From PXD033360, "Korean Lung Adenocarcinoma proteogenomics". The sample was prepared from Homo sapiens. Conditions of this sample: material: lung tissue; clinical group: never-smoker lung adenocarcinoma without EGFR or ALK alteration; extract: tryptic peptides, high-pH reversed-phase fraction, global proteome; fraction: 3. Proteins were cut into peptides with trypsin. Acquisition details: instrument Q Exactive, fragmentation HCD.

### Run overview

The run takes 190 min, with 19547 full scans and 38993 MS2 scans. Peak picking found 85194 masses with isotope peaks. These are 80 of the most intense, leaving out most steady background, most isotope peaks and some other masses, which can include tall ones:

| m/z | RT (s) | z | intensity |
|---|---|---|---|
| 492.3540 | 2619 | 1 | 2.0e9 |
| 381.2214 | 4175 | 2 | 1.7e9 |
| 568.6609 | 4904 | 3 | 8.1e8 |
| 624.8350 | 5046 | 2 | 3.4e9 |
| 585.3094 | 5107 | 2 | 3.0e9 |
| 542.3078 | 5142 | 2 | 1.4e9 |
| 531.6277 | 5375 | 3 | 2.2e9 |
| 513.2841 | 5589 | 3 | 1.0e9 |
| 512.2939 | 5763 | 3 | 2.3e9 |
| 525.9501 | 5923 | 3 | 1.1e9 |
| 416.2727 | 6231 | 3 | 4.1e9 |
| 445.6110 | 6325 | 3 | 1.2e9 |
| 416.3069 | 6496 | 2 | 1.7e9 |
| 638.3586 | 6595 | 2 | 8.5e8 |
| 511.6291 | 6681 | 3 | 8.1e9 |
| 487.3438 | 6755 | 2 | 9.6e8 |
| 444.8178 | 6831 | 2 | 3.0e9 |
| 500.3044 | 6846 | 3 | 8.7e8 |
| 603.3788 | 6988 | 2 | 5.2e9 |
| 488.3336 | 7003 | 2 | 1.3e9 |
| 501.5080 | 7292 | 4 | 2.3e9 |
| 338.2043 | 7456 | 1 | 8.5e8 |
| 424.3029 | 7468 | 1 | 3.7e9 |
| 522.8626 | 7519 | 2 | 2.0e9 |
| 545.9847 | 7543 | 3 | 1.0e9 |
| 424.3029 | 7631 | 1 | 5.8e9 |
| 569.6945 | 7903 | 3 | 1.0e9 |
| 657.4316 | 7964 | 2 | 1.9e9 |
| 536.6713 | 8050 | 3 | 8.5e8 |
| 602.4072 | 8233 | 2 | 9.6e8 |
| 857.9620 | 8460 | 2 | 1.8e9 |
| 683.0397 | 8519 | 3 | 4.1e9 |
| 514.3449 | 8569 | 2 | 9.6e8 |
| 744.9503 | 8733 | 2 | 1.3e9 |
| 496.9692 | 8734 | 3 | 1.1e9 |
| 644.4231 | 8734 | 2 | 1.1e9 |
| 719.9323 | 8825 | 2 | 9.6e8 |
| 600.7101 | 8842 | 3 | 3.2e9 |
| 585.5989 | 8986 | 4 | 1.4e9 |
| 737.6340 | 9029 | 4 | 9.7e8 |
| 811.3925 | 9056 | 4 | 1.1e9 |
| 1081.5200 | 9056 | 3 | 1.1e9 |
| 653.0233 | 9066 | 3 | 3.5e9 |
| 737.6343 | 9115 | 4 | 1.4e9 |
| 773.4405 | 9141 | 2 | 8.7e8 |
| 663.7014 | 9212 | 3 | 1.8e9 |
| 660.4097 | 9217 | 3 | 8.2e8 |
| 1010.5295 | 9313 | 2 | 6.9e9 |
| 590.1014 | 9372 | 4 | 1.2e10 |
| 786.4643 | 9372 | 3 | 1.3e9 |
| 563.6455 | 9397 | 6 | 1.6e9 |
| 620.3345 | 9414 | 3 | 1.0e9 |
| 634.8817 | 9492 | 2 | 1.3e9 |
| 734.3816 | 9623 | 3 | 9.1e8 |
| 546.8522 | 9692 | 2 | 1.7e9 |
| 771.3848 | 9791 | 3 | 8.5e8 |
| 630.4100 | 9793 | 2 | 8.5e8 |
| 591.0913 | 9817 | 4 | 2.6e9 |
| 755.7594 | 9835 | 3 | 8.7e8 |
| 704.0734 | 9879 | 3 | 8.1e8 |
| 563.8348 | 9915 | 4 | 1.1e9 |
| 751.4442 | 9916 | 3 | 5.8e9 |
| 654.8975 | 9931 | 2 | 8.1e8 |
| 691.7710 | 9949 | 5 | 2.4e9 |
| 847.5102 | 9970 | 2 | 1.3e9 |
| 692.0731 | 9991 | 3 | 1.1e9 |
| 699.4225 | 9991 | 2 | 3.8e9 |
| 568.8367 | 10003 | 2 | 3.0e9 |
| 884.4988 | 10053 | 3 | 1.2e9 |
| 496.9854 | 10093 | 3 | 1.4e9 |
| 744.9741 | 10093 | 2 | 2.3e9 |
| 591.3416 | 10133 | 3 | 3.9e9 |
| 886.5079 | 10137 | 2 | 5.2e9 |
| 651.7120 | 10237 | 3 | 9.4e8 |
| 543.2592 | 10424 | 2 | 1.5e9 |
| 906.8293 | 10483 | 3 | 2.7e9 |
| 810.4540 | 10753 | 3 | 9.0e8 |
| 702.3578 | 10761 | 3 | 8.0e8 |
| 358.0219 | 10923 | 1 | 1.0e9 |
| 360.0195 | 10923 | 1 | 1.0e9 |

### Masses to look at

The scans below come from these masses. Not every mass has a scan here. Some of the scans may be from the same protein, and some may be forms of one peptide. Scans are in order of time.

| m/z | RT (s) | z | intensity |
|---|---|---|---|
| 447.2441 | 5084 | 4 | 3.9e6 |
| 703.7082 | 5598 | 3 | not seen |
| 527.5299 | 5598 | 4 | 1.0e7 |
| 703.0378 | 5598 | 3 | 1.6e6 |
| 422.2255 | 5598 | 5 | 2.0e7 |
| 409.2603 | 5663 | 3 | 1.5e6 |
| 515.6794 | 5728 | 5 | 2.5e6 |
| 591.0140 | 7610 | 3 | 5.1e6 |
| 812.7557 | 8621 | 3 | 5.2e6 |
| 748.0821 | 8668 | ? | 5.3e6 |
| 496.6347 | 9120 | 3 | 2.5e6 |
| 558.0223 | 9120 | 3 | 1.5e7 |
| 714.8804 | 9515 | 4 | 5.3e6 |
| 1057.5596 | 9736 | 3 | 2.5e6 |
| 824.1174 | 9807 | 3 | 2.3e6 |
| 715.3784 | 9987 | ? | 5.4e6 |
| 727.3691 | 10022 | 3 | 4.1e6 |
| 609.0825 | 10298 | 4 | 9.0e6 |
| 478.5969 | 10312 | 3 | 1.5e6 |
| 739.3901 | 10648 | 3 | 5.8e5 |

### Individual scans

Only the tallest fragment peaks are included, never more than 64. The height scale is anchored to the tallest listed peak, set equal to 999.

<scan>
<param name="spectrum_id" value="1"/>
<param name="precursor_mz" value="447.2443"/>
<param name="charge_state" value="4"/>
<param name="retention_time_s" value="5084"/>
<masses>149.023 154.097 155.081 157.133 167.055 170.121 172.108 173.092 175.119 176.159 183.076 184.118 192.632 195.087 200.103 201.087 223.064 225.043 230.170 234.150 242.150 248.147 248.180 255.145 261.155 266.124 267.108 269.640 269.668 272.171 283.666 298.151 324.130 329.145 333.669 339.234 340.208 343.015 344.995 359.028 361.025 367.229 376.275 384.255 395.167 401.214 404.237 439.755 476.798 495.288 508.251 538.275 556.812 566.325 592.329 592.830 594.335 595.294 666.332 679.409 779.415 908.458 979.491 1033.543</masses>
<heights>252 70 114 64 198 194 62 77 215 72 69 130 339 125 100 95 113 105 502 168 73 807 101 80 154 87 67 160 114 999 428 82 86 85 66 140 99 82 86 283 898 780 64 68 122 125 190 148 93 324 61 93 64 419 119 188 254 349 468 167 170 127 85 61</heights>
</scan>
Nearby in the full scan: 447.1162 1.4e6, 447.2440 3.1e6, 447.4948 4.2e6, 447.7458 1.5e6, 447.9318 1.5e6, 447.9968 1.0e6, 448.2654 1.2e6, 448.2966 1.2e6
Matched peaks:
- 175.119: y1
- 272.171: y2
- 401.214: y3
- 538.275: y4
- 269.640: y4(2+)
- 595.294: y5
- 298.151: y5(2+)
- 666.332: y6
- 333.669: y6(2+)
- 779.415: y7
- 908.458: y8
- 979.491: y9
- 367.229: b1
- 184.118: b1(2+)
- 495.288: b2
- 248.147: b2(2+)
- 566.325: b3
- 283.666: b3(2+)
- 679.409: b4
- 340.208: b4(2+)
- 404.237: b5(2+)
- 439.755: b6(2+)
- 255.145: y2-NH3
- 339.234: a1
- 172.108: int. QA-CO
- 173.092: int. AE-CO
- 183.076: int. AE-H2O
- 195.087: int. GH
- 200.103: int. QA
- 201.087: int. AE
- 242.150: int. LQ
- 266.124: int. AGH
- 267.108: int. HE
- 324.130: int. GHE
- 329.145: int. QAE
- 395.167: int. AGHE
- 230.170: cleaved tag
Proposed sequence: [TMT6plex]-HQALQAEIAGHEPR - 99%

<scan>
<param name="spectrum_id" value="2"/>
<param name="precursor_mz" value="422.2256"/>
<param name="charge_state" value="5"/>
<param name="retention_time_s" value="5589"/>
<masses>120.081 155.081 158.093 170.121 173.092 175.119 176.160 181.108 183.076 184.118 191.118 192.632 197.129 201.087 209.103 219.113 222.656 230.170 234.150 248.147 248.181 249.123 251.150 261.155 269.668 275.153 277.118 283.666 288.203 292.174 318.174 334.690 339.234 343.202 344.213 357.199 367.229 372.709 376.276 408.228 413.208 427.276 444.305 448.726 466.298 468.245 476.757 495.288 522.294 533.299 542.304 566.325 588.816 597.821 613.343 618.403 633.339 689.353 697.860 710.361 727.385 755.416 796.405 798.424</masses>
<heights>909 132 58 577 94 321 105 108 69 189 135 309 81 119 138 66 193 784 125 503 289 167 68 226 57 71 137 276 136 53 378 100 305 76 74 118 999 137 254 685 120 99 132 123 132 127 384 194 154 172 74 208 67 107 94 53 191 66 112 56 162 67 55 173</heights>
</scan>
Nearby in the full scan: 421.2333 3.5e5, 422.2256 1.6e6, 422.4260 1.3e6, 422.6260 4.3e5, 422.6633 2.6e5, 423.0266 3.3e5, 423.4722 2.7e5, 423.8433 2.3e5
Matched peaks:
- 175.119: y1
- 288.203: y2
- 444.305: y3
- 222.656: y3(2+)
- 372.709: y6(2+)
- 408.228: y7(2+)
- 476.757: y8(2+)
- 318.174: y8(3+)
- 533.299: y9(2+)
- 597.821: y10(2+)
- 633.339: y11(2+)
- 697.860: y12(2+)
- 367.229: b1
- 184.118: b1(2+)
- 495.288: b2
- 248.147: b2(2+)
- 566.325: b3
- 283.666: b3(2+)
- 357.199: b4(2+)
- 158.093: y1-NH3
- 427.276: y3-NH3
- 542.304: y4-NH3
- 613.343: y5-NH3
- 727.385: y6-NH3
- 798.424: y7-NH3
- 468.245: y8-NH3(2+)
- 588.816: y10-H2O(2+)
- 689.353: y12-NH3(2+)
- 275.153: b3-NH3(2+)
- 413.208: b5-NH3(2+)
- 448.726: b6-NH3(2+)
- 339.234: a1
- 173.092: int. EA-CO
- 181.108: int. HA-CO
- 183.076: int. EA-H2O
- 191.118: int. AF-CO
- 201.087: int. EA
- 209.103: int. HA
- 219.113: int. AF
- 249.123: int. FE-CO
- 251.150: int. LH
- 277.118: int. FE
- 120.081: Imm-F
- 230.170: cleaved tag
Proposed sequence: [TMT6plex]-HQAFEAELHANADRIR - 99%

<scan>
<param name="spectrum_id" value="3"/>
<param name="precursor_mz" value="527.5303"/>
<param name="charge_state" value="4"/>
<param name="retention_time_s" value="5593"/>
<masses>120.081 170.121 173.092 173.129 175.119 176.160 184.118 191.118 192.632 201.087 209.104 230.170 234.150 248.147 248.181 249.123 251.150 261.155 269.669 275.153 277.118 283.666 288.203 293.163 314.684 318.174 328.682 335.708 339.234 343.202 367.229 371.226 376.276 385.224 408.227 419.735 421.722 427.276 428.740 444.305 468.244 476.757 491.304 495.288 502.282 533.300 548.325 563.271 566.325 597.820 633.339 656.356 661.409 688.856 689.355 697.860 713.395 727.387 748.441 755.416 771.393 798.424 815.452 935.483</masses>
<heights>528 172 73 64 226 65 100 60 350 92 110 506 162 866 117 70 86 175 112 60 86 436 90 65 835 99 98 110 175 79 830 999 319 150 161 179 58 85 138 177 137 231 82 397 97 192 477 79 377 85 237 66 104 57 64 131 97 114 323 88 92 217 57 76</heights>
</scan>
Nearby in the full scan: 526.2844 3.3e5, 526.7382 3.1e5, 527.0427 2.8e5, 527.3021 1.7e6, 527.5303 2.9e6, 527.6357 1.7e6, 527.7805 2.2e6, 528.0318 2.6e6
The same neutral mass as scan 2, at another charge and at about the same time. Shared peaks include scan 2's y3, y7(2+), y8(2+), y8(3+), y9(2+), y10(2+), y11(2+) and y12(2+).
Matched peaks:
- 175.119: y1
- 288.203: y2
- 444.305: y3
- 815.452: y7
- 408.227: y7(2+)
- 476.757: y8(2+)
- 318.174: y8(3+)
- 533.300: y9(2+)
- 597.820: y10(2+)
- 633.339: y11(2+)
- 697.860: y12(2+)
- 771.393: y13(2+)
- 367.229: b1
- 184.118: b1(2+)
- 495.288: b2
- 248.147: b2(2+)
- 566.325: b3
- 283.666: b3(2+)
- 713.395: b4
- 421.722: b5(2+)
- 427.276: y3-NH3
- 727.387: y6-NH3
- 798.424: y7-NH3
- 935.483: y8-NH3
- 468.244: y8-NH3(2+)
- 688.856: y12-H2O(2+)
- 275.153: b3-NH3(2+)
- 339.234: a1
- 173.092: int. EA-CO
- 201.087: int. EA
- 209.104: int. HA
- 249.123: int. FE-CO
- 251.150: int. LH
- 277.118: int. FE
- 120.081: Imm-F
- 230.170: cleaved tag
- 689.355: y12-H2O(2+) iso1
Proposed sequence: [TMT6plex]-HQAFEAELHANADRIR - 99%

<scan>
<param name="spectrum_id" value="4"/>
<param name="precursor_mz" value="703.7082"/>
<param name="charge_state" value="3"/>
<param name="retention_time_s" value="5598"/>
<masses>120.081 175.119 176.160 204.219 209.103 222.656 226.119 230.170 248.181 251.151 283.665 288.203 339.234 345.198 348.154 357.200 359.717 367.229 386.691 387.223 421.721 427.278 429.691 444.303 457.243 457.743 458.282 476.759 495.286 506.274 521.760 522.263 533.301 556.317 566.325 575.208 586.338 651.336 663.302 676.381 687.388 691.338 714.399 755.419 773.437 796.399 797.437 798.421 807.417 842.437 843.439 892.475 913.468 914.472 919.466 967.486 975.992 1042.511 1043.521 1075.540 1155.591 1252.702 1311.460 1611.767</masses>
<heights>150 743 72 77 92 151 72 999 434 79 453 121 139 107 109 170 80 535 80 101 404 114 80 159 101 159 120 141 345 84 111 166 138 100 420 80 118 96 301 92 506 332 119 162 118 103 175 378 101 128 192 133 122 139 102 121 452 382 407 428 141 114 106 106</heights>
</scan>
Matched peaks:
- 175.119: y1
- 288.203: y2
- 444.303: y3
- 222.656: y3(2+)
- 476.759: y8(2+)
- 533.301: y9(2+)
- 367.229: b1
- 495.286: b2
- 566.325: b3
- 283.665: b3(2+)
- 357.200: b4(2+)
- 842.437: b5
- 421.721: b5(2+)
- 913.468: b6
- 457.243: b6(2+)
- 1042.511: b7
- 521.760: b7(2+)
- 1155.591: b8
- 427.278: y3-NH3
- 797.437: y7-H2O
- 798.421: y7-NH3
- 339.234: a1
- 209.103: int. HA
- 251.151: int. LH
- 348.154: int. AFE
- 120.081: Imm-F
- 230.170: cleaved tag
- 457.743: b6(2+) iso1
- 522.263: b7(2+) iso1
- 843.439: b5 iso1
- 914.472: b6 iso1
- 1043.521: b7 iso1
Proposed sequence: [TMT6plex]-HQAFEAELHANADRIR at M+2 - 99%

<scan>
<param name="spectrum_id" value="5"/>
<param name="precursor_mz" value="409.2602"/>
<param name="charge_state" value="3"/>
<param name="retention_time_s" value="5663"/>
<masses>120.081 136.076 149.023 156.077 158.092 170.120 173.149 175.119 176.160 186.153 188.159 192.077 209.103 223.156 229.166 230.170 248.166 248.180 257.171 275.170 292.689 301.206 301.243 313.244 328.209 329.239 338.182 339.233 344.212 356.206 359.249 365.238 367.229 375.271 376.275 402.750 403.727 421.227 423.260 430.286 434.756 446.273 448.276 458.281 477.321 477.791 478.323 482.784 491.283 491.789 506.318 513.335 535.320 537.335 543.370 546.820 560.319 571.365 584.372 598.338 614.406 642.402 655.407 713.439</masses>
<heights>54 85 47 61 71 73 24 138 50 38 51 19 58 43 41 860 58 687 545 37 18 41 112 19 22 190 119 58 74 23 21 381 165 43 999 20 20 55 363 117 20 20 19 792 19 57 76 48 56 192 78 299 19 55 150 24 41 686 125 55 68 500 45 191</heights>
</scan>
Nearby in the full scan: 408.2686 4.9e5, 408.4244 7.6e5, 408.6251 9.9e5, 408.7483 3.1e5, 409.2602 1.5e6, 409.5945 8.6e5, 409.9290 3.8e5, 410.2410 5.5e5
Matched peaks:
- 376.275: y1
- 513.335: y2
- 257.171: y2(2+)
- 584.372: y3
- 292.689: y3(2+)
- 655.407: y4
- 328.209: y4(2+)
- 329.239: b1
- 458.281: b2
- 571.365: b3
- 642.402: b4
- 713.439: b5
- 359.249: y1-NH3
- 301.243: a1
- 430.286: a2
- 543.370: a3
- 614.406: a4
- 209.103: int. AH
- 230.170: cleaved tag
Proposed sequence: [TMT6plex]-VELAAHK[TMT6plex] - 99%

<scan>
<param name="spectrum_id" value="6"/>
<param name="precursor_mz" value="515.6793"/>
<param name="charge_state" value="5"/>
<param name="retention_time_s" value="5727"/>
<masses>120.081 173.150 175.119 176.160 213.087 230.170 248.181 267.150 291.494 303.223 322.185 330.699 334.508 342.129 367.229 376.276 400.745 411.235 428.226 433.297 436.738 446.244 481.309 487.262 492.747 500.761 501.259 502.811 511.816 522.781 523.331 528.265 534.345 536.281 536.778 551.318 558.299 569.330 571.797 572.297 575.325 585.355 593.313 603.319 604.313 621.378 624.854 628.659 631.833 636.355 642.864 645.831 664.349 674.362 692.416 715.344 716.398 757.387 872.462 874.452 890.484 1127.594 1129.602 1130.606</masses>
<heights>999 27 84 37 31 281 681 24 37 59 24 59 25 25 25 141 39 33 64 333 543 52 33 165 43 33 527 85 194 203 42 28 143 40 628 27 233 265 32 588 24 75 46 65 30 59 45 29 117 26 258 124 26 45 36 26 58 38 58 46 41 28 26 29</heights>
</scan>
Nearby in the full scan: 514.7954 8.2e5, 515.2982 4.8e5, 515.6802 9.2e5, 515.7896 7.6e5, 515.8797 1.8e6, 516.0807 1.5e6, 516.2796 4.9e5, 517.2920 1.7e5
Matched peaks: nothing assigned
Proposed sequence: no confident match

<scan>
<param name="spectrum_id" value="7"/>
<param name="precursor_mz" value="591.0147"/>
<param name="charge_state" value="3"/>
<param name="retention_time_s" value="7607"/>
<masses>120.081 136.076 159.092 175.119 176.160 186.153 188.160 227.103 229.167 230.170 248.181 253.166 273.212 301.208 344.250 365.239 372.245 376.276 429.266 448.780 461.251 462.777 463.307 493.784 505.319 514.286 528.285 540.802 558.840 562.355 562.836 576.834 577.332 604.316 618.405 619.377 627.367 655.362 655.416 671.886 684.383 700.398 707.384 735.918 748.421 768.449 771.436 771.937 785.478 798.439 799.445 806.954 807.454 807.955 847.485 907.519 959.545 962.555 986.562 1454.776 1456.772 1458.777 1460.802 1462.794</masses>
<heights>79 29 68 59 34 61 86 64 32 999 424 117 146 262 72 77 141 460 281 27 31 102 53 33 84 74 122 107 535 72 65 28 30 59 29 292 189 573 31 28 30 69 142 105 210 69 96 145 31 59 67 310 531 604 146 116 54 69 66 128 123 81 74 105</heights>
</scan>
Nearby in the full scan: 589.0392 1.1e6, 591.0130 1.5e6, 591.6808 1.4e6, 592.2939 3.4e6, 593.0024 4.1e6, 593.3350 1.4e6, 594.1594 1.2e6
Matched peaks:
- 376.276: y1
- 562.355: y2
- 619.377: y3
- 748.421: y4
- 847.485: y5
- 558.840: y7(2+)
- 671.886: y9(2+)
- 700.398: y10(2+)
- 735.918: y11(2+)
- 301.208: b1
- 372.245: b2
- 429.266: b3
- 655.362: b5
- 768.449: b6
- 462.777: b7(2+)
- 576.834: b9(2+)
- 986.562: y6-NH3
- 493.784: y6-NH3(2+)
- 907.519: b7-NH3
- 273.212: a1
- 344.250: a2
- 627.367: a5
- 227.103: int. PE
- 159.092: Imm-W
- 230.170: cleaved tag
- 577.332: b9(2+) iso1
Proposed sequence: [TMT6plex]-AAGPELRVEGWK[TMT6plex] - 99%

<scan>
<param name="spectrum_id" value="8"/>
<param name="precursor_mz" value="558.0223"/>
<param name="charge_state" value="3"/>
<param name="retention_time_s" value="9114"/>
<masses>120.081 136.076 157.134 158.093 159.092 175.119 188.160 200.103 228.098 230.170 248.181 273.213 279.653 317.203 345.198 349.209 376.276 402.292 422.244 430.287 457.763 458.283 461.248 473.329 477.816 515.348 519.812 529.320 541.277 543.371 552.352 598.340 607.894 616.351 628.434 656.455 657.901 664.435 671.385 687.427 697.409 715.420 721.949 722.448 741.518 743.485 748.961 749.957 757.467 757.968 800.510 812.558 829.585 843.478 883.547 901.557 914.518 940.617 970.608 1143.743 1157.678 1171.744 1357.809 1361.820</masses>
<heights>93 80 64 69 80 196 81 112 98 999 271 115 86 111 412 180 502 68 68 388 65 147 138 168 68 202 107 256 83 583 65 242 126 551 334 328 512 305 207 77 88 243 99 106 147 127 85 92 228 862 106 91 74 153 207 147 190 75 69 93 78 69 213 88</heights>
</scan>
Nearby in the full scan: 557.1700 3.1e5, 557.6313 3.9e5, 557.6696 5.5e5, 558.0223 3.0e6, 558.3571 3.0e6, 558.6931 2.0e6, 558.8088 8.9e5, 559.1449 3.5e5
Matched peaks:
- 376.276: y1
- 829.585: y5
- 1143.743: y8
- 607.894: y9(2+)
- 664.435: y10(2+)
- 345.198: b1
- 458.283: b2
- 529.320: b3
- 616.351: b4
- 715.420: b5
- 843.478: b6
- 914.518: b7
- 515.348: y2-NH3
- 628.434: y3-NH3
- 741.518: y4-NH3
- 812.558: y5-NH3
- 940.617: y6-NH3
- 598.340: b4-H2O
- 697.409: b5-H2O
- 317.203: a1
- 430.287: a2
- 687.427: a5
- 552.352: p-NH3(3+)
- 230.170: cleaved tag
Proposed sequence: [TMT6plex]-DLASVQALLRK[TMT6plex] - 99%

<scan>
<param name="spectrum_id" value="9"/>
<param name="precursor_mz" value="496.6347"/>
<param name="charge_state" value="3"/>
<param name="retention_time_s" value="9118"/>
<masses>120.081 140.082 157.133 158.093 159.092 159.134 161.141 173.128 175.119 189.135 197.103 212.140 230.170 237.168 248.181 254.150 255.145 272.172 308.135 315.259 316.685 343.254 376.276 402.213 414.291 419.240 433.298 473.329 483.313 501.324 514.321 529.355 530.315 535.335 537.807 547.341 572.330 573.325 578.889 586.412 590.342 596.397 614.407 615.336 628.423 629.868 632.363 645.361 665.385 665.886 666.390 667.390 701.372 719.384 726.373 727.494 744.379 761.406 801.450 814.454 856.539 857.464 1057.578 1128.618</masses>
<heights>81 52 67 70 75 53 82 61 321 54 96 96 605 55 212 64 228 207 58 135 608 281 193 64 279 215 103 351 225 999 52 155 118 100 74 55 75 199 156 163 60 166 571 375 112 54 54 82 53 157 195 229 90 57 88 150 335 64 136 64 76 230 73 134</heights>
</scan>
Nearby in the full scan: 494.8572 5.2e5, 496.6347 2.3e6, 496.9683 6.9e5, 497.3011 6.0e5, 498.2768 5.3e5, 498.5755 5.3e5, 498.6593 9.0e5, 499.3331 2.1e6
Matched peaks:
- 175.119: y1
- 272.172: y2
- 419.240: y3
- 632.363: y5
- 316.685: y5(2+)
- 761.406: y6
- 537.807: y9(2+)
- 573.325: y10(2+)
- 343.254: b1
- 414.291: b2
- 501.324: b3
- 614.407: b4
- 727.494: b5
- 856.539: b6
- 535.335: b8(2+)
- 158.093: y1-NH3
- 255.145: y2-NH3
- 402.213: y3-NH3
- 615.336: y5-NH3
- 744.379: y6-NH3
- 857.464: y7-NH3
- 1057.578: y9-NH3
- 1128.618: y10-NH3
- 483.313: b3-H2O
- 596.397: b4-H2O
- 315.259: a1
- 473.329: a3
- 586.412: a4
- 120.081: Imm-F
- 230.170: cleaved tag
Proposed sequence: [TMT6plex]-LASLLEGRFPR - 99%

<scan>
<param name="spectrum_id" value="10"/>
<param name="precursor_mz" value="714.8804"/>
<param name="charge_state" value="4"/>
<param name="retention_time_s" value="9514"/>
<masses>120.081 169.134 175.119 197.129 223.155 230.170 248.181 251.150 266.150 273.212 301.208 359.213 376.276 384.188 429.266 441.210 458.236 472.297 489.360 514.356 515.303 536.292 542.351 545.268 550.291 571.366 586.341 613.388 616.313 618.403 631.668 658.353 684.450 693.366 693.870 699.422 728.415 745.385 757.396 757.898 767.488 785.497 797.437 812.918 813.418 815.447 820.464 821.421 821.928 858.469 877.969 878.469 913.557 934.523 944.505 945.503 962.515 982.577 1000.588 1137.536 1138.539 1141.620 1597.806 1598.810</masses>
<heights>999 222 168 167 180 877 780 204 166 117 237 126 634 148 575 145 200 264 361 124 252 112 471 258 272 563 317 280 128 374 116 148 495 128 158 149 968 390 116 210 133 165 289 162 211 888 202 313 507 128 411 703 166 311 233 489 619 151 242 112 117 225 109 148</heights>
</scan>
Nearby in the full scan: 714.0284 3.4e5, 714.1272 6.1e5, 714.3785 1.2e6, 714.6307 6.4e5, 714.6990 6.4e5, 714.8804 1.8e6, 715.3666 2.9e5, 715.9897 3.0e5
Matched peaks:
- 376.276: y1
- 489.360: y2
- 618.403: y3
- 820.464: y5
- 693.366: y9(2+)
- 757.396: y10(2+)
- 821.421: y11(2+)
- 877.969: y12(2+)
- 301.208: b1
- 429.266: b2
- 542.351: b3
- 613.388: b4
- 728.415: b5
- 815.447: b6
- 962.515: b7
- 550.291: b8(2+)
- 812.918: y11-NH3(2+)
- 797.437: b6-H2O
- 944.505: b7-H2O
- 1598.810: b12-NH3
- 273.212: a1
- 514.356: a3
- 934.523: a7
- 223.155: int. HL-CO
- 251.150: int. HL
- 120.081: Imm-F
- 230.170: cleaved tag
- 693.870: y9(2+) iso1
- 757.898: y10(2+) iso1
- 813.418: y11-NH3(2+) iso1
- 821.928: y11(2+) iso1
- 878.469: y12(2+) iso1
- 945.503: b7-H2O iso1
Proposed sequence: [TMT6plex]-AQLADSFHLQQFFRDSDELK[TMT6plex] at M+3 - 99%

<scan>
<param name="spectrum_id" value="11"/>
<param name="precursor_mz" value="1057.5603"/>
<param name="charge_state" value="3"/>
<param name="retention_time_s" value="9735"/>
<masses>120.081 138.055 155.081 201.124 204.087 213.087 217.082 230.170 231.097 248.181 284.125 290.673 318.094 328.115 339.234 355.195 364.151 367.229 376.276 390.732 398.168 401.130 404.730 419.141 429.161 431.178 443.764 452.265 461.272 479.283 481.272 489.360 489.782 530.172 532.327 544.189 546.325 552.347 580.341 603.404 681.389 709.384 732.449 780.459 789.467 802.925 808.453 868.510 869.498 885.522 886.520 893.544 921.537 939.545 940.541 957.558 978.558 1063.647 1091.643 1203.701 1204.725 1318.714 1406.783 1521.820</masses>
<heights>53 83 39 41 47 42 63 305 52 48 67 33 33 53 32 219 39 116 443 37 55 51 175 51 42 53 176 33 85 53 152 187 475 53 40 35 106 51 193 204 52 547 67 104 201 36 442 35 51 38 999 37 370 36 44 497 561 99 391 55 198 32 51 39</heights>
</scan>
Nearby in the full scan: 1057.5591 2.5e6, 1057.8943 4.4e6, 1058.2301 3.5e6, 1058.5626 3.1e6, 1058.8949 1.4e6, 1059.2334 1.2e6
Matched peaks:
- 376.276: y1
- 489.360: y2
- 603.404: y3
- 732.449: y4
- 789.467: y5
- 886.520: y6
- 443.764: y6(2+)
- 957.558: y7
- 479.283: y7(2+)
- 1203.701: y9
- 1318.714: y10
- 367.229: b1
- 481.272: b2
- 580.341: b3
- 290.673: b3(2+)
- 709.384: b4
- 355.195: b4(2+)
- 808.453: b5
- 404.730: b5(2+)
- 921.537: b6
- 461.272: b6(2+)
- 978.558: b7
- 489.782: b7(2+)
- 1091.643: b8
- 546.325: b8(2+)
- 1204.725: b9
- 1406.783: b11
- 1521.820: b12
- 868.510: y6-H2O
- 869.498: y6-NH3
- 939.545: y7-H2O
- 452.265: b6-H2O(2+)
- 802.925: b13-H2O(2+)
- 339.234: a1
- 552.347: a3
- 681.389: a4
- 780.459: a5
- 893.544: a6
- 1063.647: a8
- 155.081: int. PG
- 201.124: int. LS
- 213.087: int. TE-H2O
- 217.082: int. DT
- 231.097: int. TE
- 284.125: int. PGE
- 318.094: int. SDD
- 364.151: int. TDF
- 398.168: int. PGEN
- 419.141: int. SDDT
- 431.178: int. LSDD
- 120.081: Imm-F
- 230.170: cleaved tag
Proposed sequence: [TMT6plex]-HNVEVLGILSDDTETDFVAPGENLK[TMT6plex] - 99%

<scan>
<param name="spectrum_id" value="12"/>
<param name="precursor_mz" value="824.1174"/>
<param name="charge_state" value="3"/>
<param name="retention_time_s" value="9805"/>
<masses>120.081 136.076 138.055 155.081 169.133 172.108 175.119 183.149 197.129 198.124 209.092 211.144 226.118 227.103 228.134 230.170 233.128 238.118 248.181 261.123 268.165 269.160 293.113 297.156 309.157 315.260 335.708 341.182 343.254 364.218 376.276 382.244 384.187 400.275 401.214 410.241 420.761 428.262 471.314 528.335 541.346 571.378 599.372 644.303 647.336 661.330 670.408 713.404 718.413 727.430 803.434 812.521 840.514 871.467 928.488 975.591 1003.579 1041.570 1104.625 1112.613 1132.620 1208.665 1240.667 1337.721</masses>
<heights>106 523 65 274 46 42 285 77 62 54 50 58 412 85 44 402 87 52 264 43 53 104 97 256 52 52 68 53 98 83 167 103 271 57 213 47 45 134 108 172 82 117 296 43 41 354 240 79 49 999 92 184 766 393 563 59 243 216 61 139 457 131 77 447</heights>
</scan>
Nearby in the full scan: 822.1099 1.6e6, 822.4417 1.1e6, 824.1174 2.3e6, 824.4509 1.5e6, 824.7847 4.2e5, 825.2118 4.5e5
Matched peaks:
- 175.119: y1
- 401.214: y3
- 661.330: y5
- 871.467: y7
- 928.488: y8
- 1041.570: y9
- 1112.613: y10
- 1240.667: y12
- 1337.721: y13
- 343.254: b1
- 400.275: b2
- 471.314: b3
- 528.335: b4
- 599.372: b5
- 670.408: b6
- 727.430: b7
- 840.514: b8
- 1003.579: b9
- 1132.620: b10
- 384.187: y3-NH3
- 644.303: y5-NH3
- 315.260: a1
- 571.378: a5
- 812.521: a8
- 1104.625: a10
- 155.081: int. PG
- 183.149: int. PL-CO
- 209.092: int. EP-H2O
- 211.144: int. PL
- 226.118: int. PGA
- 227.103: int. EP
- 233.128: int. PY-CO
- 261.123: int. PY
- 268.165: int. LGP
- 293.113: int. YE
- 297.156: int. PGAA
- 410.241: int. PGAAL
- 136.076: Imm-Y
- 230.170: cleaved tag
Proposed sequence: [TMT6plex]-LGAGAAGLYEPGAALGPLPYPER at M+1 - 99%

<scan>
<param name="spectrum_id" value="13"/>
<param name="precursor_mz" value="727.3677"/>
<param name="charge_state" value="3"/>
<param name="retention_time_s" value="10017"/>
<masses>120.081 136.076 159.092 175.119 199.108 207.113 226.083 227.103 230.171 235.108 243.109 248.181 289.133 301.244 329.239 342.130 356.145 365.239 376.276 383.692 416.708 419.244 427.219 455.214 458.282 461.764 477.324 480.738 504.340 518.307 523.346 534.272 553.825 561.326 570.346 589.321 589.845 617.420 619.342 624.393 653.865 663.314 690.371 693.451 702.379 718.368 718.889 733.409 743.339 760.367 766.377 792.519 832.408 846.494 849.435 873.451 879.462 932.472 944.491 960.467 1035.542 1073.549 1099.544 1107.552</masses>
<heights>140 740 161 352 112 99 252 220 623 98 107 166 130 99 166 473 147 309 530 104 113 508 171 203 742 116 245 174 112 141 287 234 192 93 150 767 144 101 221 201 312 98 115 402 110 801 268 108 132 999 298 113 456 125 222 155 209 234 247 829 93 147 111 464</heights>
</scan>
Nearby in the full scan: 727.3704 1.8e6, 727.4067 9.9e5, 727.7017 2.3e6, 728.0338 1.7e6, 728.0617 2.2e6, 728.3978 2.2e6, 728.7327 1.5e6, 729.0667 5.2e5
Matched peaks:
- 175.119: y1
- 419.244: y3
- 534.272: y4
- 663.314: y5
- 760.367: y6
- 873.451: y7
- 944.491: y8
- 1107.552: y9
- 329.239: b1
- 458.282: b2
- 589.321: b3
- 718.368: b4
- 832.408: b5
- 960.467: b6
- 1073.549: b7
- 289.133: y2-NH3
- 743.339: y6-NH3
- 301.244: a1
- 561.326: a3
- 690.371: a4
- 932.472: a6
- 199.108: int. PE-CO
- 207.113: int. YA-CO
- 227.103: int. PE
- 235.108: int. YA
- 243.109: int. NQ
- 342.130: int. PED
- 455.214: int. IPED
- 136.076: Imm-Y
- 230.171: cleaved tag
Proposed sequence: [TMT6plex]-VEMENQIYAIPEDIMR - 99%

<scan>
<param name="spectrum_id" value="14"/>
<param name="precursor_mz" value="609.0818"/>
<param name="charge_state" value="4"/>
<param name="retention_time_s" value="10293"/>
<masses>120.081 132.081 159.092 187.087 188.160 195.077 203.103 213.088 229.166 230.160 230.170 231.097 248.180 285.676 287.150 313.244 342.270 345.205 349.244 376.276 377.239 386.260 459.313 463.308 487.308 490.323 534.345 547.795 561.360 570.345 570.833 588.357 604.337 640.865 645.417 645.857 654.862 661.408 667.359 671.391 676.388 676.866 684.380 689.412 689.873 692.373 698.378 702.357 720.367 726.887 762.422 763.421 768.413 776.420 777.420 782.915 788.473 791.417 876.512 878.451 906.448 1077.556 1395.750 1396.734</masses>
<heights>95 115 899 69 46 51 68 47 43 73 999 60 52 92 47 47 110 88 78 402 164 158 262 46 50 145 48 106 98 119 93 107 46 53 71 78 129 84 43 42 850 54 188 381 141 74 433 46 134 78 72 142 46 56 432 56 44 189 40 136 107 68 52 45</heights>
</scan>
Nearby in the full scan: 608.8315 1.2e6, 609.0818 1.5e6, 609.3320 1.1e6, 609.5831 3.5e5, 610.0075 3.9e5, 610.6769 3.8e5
Matched peaks:
- 376.276: y1
- 377.239: b1
- 490.323: b2
- 561.360: b3
- 676.388: b4
- 547.795: b7(2+)
- 604.337: b8(2+)
- 654.862: b9(2+)
- 1395.750: b10
- 698.378: b10(2+)
- 791.417: b11(2+)
- 459.313: y2-CH4SO
- 588.357: y3-CH4SO
- 788.473: y5-CH4SO
- 1077.556: b7-NH3
- 645.857: b9-H2O(2+)
- 349.244: a1
- 203.103: int. TE-CO
- 213.088: int. TE-H2O
- 231.097: int. TE
- 120.081: Imm-F
- 159.092: Imm-W
- 230.170: cleaved tag
Proposed sequence: [TMT6plex]-FLADFRDLTSWVTEM[Oxidation]K[TMT6plex] - 90%

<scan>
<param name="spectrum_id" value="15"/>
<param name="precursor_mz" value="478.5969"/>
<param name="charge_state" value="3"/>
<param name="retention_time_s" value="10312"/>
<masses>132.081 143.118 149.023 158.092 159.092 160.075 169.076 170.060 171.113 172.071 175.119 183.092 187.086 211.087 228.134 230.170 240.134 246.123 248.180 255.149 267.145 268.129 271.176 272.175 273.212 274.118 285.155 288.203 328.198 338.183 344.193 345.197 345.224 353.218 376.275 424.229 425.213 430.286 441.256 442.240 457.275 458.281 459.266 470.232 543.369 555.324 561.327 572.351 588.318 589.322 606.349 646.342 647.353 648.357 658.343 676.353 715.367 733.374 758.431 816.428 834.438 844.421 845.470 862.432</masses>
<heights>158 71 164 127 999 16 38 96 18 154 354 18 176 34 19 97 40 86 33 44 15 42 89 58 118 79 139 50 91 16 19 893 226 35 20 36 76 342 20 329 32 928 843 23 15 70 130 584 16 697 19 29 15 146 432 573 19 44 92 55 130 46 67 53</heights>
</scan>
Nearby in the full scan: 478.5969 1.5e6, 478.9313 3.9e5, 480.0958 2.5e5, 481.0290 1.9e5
Matched peaks:
- 175.119: y1
- 288.203: y2
- 345.224: y3
- 459.266: y4
- 572.351: y5
- 758.431: y6
- 845.470: y7
- 345.197: b1
- 458.281: b2
- 589.322: b3
- 676.353: b4
- 862.432: b5
- 158.092: y1-NH3
- 271.176: y2-NH3
- 328.198: y3-NH3
- 441.256: y4-H2O
- 442.240: y4-NH3
- 555.324: y5-NH3
- 658.343: b4-H2O
- 844.421: b5-H2O
- 430.286: a2
- 561.327: a3
- 648.357: a4
- 834.438: a5
- 143.118: int. GI-CO
- 171.113: int. GI
- 172.071: int. NG
- 228.134: int. IN
- 246.123: int. SW-CO
- 274.118: int. SW
- 285.155: int. ING
- 159.092: Imm-W
- 230.170: cleaved tag
Proposed sequence: [TMT6plex]-DLMSWINGIR - 99%

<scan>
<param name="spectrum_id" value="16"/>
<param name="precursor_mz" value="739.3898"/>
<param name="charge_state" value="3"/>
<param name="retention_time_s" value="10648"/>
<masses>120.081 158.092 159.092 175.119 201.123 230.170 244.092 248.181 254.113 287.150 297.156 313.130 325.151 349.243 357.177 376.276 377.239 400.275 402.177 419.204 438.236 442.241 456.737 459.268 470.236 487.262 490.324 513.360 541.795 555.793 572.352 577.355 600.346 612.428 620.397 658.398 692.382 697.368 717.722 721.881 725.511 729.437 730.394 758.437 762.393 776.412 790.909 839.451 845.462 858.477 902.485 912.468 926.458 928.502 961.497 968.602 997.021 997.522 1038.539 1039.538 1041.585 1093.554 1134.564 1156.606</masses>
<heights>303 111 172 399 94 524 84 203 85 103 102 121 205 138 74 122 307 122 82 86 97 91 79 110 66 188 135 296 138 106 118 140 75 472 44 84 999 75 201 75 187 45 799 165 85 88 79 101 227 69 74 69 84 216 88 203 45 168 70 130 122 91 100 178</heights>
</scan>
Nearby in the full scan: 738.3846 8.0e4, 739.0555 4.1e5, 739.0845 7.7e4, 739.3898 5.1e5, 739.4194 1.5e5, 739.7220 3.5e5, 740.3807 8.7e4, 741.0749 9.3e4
Matched peaks:
- 175.119: y1
- 459.268: y4
- 572.352: y5
- 758.437: y6
- 845.462: y7
- 762.393: y12(2+)
- 377.239: b1
- 490.324: b2
- 577.355: b3
- 692.382: b4
- 839.451: b5
- 555.793: b7(2+)
- 158.092: y1-NH3
- 442.241: y4-NH3
- 928.502: y8-CH4SO
- 1041.585: y9-CH4SO
- 1156.606: y10-CH4SO
- 730.394: y12-CH4SO(2+)
- 1093.554: b7-NH3
- 349.243: a1
- 717.722: p-CH4SO(3+)
- 419.204: int. DFR
- 120.081: Imm-F
- 159.092: Imm-W
- 230.170: cleaved tag
Proposed sequence: [TMT6plex]-FLSDFRDLM[Oxidation]SWINGIR at M+1 - 99%

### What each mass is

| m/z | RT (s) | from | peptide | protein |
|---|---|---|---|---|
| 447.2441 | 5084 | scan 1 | [TMT6plex]-HQALQAEIAGHEPR | SPTAN1 |
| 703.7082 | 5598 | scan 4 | [TMT6plex]-HQAFEAELHANADRIR at M+2 | SPTAN1 |
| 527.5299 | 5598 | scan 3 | [TMT6plex]-HQAFEAELHANADRIR | SPTAN1 |
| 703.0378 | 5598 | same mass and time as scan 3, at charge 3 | [TMT6plex]-HQAFEAELHANADRIR | SPTAN1 |
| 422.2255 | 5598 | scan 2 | [TMT6plex]-HQAFEAELHANADRIR | SPTAN1 |
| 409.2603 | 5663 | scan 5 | [TMT6plex]-VELAAHK[TMT6plex] | QSOX2 |
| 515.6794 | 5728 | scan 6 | no label | - |
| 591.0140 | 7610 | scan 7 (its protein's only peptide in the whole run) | [TMT6plex]-AAGPELRVEGWK[TMT6plex] | QNG1 (rests on one peptide) |
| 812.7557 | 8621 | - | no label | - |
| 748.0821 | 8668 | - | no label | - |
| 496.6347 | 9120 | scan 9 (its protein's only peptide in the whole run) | [TMT6plex]-LASLLEGRFPR | SHANK3 (rests on one peptide) |
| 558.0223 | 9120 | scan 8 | [TMT6plex]-DLASVQALLRK[TMT6plex] | SPTAN1 |
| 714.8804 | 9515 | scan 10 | [TMT6plex]-AQLADSFHLQQFFRDSDELK[TMT6plex] at M+3 | SPTAN1 |
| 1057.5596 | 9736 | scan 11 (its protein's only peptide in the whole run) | [TMT6plex]-HNVEVLGILSDDTETDFVAPGENLK[TMT6plex] | GSPT2 (rests on one peptide) |
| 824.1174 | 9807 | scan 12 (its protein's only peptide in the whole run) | [TMT6plex]-LGAGAAGLYEPGAALGPLPYPER at M+1 | SHANK3 (rests on one peptide) |
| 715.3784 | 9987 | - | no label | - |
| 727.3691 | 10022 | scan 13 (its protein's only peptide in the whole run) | [TMT6plex]-VEMENQIYAIPEDIMR | HK2 (rests on one peptide) |
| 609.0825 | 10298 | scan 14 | [TMT6plex]-FLADFRDLTSWVTEM[Oxidation]K[TMT6plex] | SPTAN1 |
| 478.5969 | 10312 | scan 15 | [TMT6plex]-DLMSWINGIR | SPTAN1 |
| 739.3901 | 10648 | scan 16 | [TMT6plex]-FLSDFRDLM[Oxidation]SWINGIR at M+1 | SPTAN1 |

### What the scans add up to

- Scans 1, 2, 3, 4, 8, 10, 14, 15 and 16: 7 peptides of Spectrin alpha chain, non-erythrocytic 1 (SPTAN1, Q13813). These scans cover residues 286-296, 366-381, 567-586, 826-839, 1344-1359 and 1592-1607 of its 2472 residues.
- Scans 9 and 12: 2 peptides of SH3 and multiple ankyrin repeat domains protein 3 (SHANK3, Q9BYB0). These scans cover residues 864-874 and 938-960 of its 1806 residues.